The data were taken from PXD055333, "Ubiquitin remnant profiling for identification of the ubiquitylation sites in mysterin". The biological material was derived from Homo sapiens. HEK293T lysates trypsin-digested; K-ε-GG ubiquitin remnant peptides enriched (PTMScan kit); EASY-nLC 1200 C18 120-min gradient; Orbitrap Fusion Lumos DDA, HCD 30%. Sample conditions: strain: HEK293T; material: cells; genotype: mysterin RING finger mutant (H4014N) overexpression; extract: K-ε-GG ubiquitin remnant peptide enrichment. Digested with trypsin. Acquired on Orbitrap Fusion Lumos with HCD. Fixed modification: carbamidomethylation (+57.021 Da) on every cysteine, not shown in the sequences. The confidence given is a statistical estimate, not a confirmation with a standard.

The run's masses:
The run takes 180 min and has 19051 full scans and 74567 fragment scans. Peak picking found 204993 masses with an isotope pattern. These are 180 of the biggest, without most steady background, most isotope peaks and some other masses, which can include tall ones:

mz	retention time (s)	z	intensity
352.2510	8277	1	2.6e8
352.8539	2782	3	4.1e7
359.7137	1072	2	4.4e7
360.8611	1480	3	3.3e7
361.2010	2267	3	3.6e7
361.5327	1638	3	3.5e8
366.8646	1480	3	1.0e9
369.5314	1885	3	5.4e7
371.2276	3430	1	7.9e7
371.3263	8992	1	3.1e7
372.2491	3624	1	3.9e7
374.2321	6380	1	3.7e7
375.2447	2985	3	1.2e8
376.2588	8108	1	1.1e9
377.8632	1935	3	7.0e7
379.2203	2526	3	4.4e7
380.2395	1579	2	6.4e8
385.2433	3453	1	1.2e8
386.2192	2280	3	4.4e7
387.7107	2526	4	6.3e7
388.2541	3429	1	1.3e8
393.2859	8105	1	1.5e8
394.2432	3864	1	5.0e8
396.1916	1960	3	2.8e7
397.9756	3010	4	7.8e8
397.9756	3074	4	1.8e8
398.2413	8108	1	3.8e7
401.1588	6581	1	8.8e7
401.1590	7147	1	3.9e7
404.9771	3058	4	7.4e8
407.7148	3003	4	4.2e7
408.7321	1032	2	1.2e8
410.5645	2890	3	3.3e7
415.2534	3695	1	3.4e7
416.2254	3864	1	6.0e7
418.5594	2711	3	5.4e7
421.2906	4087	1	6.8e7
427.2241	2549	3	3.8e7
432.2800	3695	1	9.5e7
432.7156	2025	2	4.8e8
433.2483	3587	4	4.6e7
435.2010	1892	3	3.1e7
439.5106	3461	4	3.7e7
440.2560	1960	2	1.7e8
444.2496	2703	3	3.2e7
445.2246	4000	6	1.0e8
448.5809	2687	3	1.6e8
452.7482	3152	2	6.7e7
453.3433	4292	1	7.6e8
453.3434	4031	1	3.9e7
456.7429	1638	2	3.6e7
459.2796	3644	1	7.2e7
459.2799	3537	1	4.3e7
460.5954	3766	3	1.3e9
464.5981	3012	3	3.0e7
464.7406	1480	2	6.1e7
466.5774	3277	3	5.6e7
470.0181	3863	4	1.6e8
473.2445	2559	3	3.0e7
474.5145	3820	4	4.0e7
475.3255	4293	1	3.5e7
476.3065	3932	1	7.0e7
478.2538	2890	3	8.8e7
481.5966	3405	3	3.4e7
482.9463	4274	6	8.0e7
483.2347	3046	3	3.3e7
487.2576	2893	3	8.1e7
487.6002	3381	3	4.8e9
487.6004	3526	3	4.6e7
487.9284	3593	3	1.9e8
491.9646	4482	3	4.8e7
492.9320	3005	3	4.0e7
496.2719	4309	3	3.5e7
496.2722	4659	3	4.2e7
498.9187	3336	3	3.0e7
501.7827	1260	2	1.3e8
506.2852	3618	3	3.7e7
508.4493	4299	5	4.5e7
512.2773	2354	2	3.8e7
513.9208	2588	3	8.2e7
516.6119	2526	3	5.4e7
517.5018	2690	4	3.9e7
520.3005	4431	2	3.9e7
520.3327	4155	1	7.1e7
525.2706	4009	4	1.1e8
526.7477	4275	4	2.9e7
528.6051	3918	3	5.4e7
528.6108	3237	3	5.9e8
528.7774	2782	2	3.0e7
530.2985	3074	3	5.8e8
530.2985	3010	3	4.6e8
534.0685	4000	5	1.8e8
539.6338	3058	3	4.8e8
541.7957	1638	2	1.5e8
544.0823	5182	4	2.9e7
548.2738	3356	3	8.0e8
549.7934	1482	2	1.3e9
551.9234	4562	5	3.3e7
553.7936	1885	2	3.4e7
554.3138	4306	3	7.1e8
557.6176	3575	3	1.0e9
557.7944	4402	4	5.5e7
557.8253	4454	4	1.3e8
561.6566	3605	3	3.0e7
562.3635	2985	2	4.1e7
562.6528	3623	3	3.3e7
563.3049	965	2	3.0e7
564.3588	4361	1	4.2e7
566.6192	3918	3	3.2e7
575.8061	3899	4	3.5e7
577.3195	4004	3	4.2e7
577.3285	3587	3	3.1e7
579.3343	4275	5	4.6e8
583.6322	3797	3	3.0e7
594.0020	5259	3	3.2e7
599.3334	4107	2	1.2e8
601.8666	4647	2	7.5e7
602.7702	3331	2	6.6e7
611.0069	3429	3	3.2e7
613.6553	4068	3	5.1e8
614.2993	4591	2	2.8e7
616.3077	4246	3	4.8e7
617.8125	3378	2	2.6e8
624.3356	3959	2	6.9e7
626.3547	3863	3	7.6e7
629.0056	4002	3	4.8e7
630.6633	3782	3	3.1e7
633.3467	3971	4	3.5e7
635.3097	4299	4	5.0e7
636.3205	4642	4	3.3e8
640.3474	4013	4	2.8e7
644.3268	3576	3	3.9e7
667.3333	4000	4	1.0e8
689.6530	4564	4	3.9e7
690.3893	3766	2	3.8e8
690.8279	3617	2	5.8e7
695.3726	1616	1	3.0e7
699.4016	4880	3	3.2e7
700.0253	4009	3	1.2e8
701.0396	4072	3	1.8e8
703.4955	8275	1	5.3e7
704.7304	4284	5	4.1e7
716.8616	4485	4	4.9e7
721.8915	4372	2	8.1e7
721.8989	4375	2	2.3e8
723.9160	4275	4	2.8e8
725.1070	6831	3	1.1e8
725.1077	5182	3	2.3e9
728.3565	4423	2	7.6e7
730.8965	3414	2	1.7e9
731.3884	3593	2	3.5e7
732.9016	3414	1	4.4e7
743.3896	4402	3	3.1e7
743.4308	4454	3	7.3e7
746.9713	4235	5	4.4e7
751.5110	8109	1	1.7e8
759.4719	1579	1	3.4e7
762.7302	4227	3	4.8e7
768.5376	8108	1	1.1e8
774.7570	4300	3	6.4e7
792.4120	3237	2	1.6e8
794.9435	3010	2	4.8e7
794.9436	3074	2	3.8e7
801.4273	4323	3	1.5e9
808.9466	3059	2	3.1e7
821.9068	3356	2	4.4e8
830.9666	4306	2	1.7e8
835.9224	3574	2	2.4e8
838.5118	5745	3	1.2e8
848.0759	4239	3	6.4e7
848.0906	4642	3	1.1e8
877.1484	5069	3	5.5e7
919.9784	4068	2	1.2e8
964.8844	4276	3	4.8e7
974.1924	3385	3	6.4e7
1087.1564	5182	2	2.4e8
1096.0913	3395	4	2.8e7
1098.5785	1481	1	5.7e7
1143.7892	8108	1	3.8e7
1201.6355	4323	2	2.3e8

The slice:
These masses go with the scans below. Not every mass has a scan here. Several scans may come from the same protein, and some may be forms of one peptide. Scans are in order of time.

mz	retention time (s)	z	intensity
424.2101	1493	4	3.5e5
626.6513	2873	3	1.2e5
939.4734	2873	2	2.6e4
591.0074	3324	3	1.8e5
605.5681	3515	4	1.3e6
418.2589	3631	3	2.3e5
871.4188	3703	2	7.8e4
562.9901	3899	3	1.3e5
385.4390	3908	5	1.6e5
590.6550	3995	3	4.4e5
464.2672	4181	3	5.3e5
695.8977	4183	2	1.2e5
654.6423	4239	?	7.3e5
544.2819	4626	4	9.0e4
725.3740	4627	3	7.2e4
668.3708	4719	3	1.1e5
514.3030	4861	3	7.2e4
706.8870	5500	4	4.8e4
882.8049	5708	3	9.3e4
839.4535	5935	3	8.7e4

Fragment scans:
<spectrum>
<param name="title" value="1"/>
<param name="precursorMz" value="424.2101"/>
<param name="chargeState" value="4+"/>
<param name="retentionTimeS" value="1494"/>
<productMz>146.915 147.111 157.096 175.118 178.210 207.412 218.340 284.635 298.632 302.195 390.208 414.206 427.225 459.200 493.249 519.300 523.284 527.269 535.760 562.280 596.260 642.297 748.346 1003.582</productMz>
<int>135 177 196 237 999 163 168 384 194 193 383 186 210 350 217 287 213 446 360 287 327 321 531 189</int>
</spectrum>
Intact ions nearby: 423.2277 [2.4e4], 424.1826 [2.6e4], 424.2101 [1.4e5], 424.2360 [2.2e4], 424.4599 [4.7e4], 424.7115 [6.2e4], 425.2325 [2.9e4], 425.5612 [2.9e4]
Explained peaks: 175.12 y1+ +R | 390.21 y3+ +QS | 527.27 y4+ +H | 642.30 y5+ +D | 493.25 y7++ +TK[+114.0429] | 459.20 b4+ | 596.26 b5+ +H | 298.63 b5++
Best candidate: HYTGHLTK[+114.0429]DHQSR, probability 0.99
From: DNA helicase B (HELB, Q8NG08)

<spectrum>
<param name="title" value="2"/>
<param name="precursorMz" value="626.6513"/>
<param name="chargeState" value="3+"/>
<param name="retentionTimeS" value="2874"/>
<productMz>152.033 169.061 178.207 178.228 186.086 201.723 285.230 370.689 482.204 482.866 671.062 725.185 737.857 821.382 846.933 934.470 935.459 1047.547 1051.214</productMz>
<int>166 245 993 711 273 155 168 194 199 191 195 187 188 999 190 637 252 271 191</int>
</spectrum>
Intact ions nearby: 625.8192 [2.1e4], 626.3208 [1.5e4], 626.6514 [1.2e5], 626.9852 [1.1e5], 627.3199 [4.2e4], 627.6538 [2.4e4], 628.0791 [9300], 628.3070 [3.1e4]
Explained peaks: 821.38 y7+ | 934.47 y8+ +L | 1047.55 y9+ +L | 846.93 y14++ | 186.09 b2+ +GQ | 169.06 b2-NH3+
Best candidate: GQTSNTK[+114.0429]LLGCQSIEK, probability 0.90
From: Protein ELYS (AHCTF1, Q8WYP5)

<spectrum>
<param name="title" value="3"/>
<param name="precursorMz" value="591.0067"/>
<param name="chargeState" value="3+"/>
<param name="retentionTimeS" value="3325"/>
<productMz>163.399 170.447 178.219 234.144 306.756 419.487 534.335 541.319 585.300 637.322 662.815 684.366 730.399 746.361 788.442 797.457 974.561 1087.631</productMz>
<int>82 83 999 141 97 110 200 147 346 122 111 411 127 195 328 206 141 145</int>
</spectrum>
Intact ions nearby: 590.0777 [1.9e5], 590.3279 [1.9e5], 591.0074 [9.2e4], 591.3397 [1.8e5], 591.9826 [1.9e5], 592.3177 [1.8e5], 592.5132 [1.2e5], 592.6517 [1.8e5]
Explained peaks: 234.14 y2+ +SK | 974.56 y8+ | 1087.63 y9+ +L | 585.30 b5+ | 684.37 b6+ +V | 797.46 b7+ +L
Best candidate: REDALVLTK[+114.0429]QGLVSK, probability 0.90
From: Carboxy-terminal domain RNA polymerase II polypeptide A small phosphatase 2 (CTDSP2, O14595)

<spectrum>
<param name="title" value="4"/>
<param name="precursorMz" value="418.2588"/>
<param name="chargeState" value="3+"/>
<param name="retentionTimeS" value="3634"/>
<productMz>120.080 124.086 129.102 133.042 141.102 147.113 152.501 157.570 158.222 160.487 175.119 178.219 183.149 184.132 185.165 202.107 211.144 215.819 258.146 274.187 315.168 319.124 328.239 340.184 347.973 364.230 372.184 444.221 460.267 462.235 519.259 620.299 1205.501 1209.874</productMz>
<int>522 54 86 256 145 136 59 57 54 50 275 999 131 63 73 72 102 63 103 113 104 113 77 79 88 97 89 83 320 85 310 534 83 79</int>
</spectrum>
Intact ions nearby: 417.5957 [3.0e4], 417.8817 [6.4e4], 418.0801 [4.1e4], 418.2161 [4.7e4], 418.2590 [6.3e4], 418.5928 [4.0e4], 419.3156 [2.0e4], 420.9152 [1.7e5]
Explained peaks: no ion series assigned
Best candidate: not identified

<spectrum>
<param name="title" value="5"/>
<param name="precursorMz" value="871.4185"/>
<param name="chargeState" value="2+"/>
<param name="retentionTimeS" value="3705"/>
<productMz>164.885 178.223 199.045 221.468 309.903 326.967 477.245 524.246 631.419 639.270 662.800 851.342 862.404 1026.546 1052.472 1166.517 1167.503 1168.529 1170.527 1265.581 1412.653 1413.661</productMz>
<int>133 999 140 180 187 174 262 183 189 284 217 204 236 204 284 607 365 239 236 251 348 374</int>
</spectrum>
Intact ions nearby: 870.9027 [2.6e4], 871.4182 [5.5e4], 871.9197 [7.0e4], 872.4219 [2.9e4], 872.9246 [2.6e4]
Explained peaks: no ion series assigned
Best candidate: unidentified

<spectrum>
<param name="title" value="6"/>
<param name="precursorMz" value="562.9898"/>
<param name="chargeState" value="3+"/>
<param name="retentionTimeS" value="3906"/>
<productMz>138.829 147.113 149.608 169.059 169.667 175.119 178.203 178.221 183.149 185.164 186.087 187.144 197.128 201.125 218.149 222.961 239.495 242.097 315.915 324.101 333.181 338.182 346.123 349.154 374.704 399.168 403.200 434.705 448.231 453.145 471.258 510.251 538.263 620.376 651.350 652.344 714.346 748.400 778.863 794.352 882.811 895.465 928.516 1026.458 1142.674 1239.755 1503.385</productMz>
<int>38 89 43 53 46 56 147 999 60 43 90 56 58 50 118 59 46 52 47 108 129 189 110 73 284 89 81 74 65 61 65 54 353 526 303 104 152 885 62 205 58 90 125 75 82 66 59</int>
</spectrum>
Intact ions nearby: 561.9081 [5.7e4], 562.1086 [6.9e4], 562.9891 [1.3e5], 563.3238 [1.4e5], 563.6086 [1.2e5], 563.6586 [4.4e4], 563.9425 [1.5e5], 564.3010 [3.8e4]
Explained peaks: 1142.67 y9+ | 1239.76 y10+ +P | 620.38 y10++ | 186.09 b2+ +AN | 349.15 b3+ +Y | 169.06 b2-NH3+
Best candidate: ANYVPALKLNQTLK[+114.0429], probability 0.75; alternatively ANYVPALK[+114.0429]LNQTLK, probability 0.10
Localization is not certain.
From: Protein ELYS (AHCTF1, Q8WYP5)

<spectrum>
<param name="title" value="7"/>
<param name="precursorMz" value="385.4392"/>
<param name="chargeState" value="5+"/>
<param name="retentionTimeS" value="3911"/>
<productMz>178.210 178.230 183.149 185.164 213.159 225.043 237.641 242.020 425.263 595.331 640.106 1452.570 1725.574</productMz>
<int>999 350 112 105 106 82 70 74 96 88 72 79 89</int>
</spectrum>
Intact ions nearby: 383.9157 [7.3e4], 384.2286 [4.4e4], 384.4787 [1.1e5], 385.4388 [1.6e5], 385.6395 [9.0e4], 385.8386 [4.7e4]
Explained peaks: 425.26 y3+ +HLR | 595.33 y9++ | 213.16 b2+ +LV | 185.16 a2+
Best candidate: LVIPLVVHSAQK[+114.0429]VHLR, probability 0.60
From: Telomere-associated protein RIF1 (RIF1, Q5UIP0), if the peptide is right

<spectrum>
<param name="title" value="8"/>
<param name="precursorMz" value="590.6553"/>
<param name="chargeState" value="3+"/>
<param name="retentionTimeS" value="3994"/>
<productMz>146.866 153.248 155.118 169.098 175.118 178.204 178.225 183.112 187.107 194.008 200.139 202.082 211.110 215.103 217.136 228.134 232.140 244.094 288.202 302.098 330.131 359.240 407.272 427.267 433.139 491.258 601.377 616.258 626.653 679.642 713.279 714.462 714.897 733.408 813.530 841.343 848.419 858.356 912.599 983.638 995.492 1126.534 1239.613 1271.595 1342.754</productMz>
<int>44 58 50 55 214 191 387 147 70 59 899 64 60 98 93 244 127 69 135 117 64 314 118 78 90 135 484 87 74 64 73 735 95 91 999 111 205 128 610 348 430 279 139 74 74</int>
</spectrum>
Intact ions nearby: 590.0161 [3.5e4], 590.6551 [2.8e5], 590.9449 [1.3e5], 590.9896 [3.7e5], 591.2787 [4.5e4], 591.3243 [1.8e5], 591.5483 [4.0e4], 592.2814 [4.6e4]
Explained peaks: 175.12 y1+ +R | 288.20 y2+ +L | 359.24 y3+ +A | 601.38 y4+ +K[+114.0429] | 714.46 y5+ +L | 813.53 y6+ +V | 407.27 y6++ | 912.60 y7+ +V | 983.64 y8+ +A | 714.90 y12++ | 228.13 b2+ +NL | 858.36 b8+ | 211.11 b2-NH3+ | 841.34 b8-NH3+ | 200.14 a2+ | 202.08 int(NS) | 244.09 int(DQ) | 427.27 int(LK[+114.0429]A)
Best candidate: NLNSDDQAVVLK[+114.0429]ALR, probability 0.99
From: Rho family-interacting cell polarization regulator 1 (RIPOR1, Q6ZS17)

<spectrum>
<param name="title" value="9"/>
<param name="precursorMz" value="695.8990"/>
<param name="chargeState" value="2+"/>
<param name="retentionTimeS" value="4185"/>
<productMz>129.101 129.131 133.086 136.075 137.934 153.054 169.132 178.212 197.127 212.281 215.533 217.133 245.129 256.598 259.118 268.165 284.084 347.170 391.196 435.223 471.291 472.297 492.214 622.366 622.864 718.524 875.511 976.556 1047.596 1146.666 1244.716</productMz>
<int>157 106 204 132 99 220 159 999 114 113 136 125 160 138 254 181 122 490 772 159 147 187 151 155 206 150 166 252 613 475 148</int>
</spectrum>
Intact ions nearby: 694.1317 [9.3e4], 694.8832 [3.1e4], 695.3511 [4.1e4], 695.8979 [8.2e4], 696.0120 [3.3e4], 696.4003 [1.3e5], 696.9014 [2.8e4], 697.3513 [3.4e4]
Explained peaks: 875.51 y6+ | 976.56 y7+ +T | 1047.60 y8+ +A | 1146.67 y9+ +V | 622.37 y10++ +P | 245.13 b2+ +FP | 217.13 a2+ | 268.17 int(PVA) | 622.86 y10++ isotope
Best candidate: FPVATMK[+114.0429]TLLR, probability 0.99
From: Telomere-associated protein RIF1 (RIF1, Q5UIP0)

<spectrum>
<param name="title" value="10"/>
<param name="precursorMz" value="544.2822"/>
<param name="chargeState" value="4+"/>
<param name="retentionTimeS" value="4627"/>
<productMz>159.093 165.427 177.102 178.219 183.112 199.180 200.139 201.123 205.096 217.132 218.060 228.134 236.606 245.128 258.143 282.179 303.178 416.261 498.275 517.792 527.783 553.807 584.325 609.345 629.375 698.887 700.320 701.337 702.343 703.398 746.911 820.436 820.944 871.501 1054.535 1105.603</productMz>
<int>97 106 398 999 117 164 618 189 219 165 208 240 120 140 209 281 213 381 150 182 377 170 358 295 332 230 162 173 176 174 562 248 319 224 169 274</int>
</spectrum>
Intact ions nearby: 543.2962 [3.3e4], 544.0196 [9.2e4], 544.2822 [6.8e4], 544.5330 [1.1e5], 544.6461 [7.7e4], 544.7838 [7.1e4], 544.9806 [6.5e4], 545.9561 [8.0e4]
Explained peaks: 527.78 y9++ | 584.33 y10++ +I | 746.91 y13++ +PDI | 498.28 y13+++ | 820.44 y14++ +F | 205.10 b2+ +GF | 258.14 y2-H2O+ | 177.10 a2+ | 820.94 y14++ isotope
Best candidate: GFLGCFPDIIGTHK[+114.0429]GAIEK, probability 0.85
From: Sorting nexin-9 (SNX9, Q9Y5X1)

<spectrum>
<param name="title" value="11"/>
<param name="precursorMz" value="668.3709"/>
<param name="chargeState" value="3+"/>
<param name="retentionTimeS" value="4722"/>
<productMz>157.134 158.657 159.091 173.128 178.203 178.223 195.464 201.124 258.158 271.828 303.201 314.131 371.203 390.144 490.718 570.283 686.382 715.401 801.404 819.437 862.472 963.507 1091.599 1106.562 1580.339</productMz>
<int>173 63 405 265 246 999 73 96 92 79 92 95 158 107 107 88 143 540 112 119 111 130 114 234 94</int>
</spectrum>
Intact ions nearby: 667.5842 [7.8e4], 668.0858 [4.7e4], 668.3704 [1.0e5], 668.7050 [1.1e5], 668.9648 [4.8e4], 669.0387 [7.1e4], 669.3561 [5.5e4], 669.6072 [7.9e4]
Explained peaks: 303.20 y3+ +VGK | 715.40 y7+ | 862.47 y8+ +F | 963.51 y9+ +T | 371.20 b3+ +ALW | 801.40 b13++ | 157.13 a2+ | 314.13 int(PSE) | 159.09 imm(W)
Best candidate: ALWVISK[+114.0429]QTFPSEVVGK, probability 0.90
From: Telomere-associated protein RIF1 (RIF1, Q5UIP0)

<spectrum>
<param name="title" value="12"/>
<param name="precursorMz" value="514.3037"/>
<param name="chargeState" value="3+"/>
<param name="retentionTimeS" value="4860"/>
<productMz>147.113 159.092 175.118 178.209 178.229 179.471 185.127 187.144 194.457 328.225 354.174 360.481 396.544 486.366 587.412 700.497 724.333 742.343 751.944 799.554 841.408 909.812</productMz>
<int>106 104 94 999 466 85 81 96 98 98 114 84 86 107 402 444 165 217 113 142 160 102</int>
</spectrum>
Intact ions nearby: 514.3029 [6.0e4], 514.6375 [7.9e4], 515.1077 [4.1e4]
Explained peaks: 147.11 y1+ +K | 187.14 y3++ +LL | 486.37 y4+ +L | 587.41 y5+ +T | 700.50 y6+ +L | 799.55 y7+ +V | 742.34 b6+ | 841.41 b7+ +V | 354.17 b2-H2O+ | 724.33 b6-H2O+ | 328.23 int(LTL)
Best candidate: EK[+114.0429]PGSEVLTLLLK, probability 0.99
From: Telomere-associated protein RIF1 (RIF1, Q5UIP0)

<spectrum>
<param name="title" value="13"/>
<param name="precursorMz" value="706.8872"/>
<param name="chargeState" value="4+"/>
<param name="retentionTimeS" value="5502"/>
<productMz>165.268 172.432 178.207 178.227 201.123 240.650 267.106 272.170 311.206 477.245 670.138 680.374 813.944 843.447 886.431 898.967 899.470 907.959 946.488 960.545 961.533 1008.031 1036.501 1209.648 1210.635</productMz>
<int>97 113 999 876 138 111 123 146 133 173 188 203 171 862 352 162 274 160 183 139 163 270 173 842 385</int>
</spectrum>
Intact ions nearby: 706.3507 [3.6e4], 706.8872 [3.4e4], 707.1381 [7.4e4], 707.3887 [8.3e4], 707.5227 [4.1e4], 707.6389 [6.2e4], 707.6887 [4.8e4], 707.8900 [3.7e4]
Explained peaks: 886.43 y8+ | 1209.65 y11+ +PLI | 843.45 y15++ | 907.96 y16++ +E | 1008.03 y18++ +SL | 898.97 y16-H2O++ | 680.37 b5-NH3+ | 961.53 b16-NH3++ | 201.12 int(LS) | 267.11 int(EH) | 477.25 int(PLEH) | 899.47 y16-H2O++ isotope
Best candidate: QNK[+114.0429]LVLSLEPLEHPLISSPSFFSK, probability 0.60
From: Telomere-associated protein RIF1 (RIF1, Q5UIP0), if the peptide is right

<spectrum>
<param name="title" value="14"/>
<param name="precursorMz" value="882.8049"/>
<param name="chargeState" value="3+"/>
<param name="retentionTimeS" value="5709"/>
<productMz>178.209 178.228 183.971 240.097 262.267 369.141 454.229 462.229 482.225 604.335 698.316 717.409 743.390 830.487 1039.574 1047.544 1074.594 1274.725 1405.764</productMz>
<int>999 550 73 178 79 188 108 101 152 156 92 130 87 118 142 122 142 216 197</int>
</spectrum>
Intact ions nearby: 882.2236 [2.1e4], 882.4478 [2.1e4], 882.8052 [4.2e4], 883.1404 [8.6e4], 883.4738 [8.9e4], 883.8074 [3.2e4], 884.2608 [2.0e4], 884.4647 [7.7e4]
Explained peaks: 604.34 y5+ | 717.41 y6+ +I | 830.49 y7+ +L | 1274.73 y10+ +TTK[+114.0429] | 1405.76 y11+ +M | 1074.59 y18++ | 240.10 b2-NH3+ | 369.14 b3-NH3+ | 482.23 b4-NH3+
Best candidate: QQEIASITEQLMTTK[+114.0429]LISELQK, probability 0.90
From: Telomere-associated protein RIF1 (RIF1, Q5UIP0)

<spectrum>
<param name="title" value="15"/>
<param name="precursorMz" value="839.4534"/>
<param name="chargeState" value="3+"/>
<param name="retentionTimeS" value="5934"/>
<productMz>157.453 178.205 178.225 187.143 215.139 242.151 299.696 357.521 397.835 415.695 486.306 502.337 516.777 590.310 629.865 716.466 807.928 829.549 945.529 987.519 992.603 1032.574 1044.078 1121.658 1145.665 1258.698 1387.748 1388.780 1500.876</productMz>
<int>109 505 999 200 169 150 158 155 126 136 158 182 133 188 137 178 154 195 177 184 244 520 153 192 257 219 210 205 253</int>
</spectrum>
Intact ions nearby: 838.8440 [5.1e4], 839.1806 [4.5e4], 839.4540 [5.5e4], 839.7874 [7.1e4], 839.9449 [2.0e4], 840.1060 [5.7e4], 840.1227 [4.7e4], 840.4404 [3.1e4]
Explained peaks: 590.31 y5+ | 945.53 y7+ +K[+114.0429]L | 1032.57 y8+ +S | 1145.67 y9+ +L | 629.87 y10++ +L | 1500.88 y12+ +LE | 215.14 b2+ +IT | 187.14 a2+
Best candidate: ITSELSEANALELLSK[+114.0429]LNDTIK, probability 0.90
From: Telomere-associated protein RIF1 (RIF1, Q5UIP0)

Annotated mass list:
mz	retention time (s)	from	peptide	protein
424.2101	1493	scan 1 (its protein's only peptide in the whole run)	HYTGHLTK[+114.0429]DHQSR	HELB (rests on one peptide)
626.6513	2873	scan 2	GQTSNTK[+114.0429]LLGCQSIEK	AHCTF1
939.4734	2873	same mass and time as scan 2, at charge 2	GQTSNTK[+114.0429]LLGCQSIEK	AHCTF1
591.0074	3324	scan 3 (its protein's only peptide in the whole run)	REDALVLTK[+114.0429]QGLVSK	CTDSP2 (rests on one peptide)
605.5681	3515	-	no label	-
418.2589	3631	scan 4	no label	-
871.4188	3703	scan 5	no label	-
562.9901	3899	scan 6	ANYVPALKLNQTLK[+114.0429] (site uncertain)	AHCTF1
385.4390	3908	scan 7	LVIPLVVHSAQK[+114.0429]VHLR (uncertain)	RIF1, if the peptide is right
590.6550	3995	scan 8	NLNSDDQAVVLK[+114.0429]ALR	RIPOR1
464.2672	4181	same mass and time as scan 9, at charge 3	FPVATMK[+114.0429]TLLR	RIF1
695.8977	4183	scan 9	FPVATMK[+114.0429]TLLR	RIF1
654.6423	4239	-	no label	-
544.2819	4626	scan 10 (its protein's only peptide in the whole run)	GFLGCFPDIIGTHK[+114.0429]GAIEK	SNX9 (rests on one peptide)
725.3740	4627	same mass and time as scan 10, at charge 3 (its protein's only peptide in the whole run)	GFLGCFPDIIGTHK[+114.0429]GAIEK	SNX9 (rests on one peptide)
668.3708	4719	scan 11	ALWVISK[+114.0429]QTFPSEVVGK	RIF1
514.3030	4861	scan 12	EK[+114.0429]PGSEVLTLLLK	RIF1
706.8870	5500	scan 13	QNK[+114.0429]LVLSLEPLEHPLISSPSFFSK (uncertain)	RIF1, if the peptide is right
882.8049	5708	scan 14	QQEIASITEQLMTTK[+114.0429]LISELQK	RIF1
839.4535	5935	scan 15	ITSELSEANALELLSK[+114.0429]LNDTIK	RIF1

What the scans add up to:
- Scans 2 and 6: 2 peptides of Protein ELYS (AHCTF1, Q8WYP5). These scans cover residues 344-359 and 962-975 of its 2266 residues.
- Scans 9, 11, 12, 14 and 15: 5 peptides of Telomere-associated protein RIF1 (RIF1, Q5UIP0). These scans cover residues 88-109, 119-135, 218-239, 520-532 and 696-706 of its 2472 residues. Scans 7 and 13 may belong here too.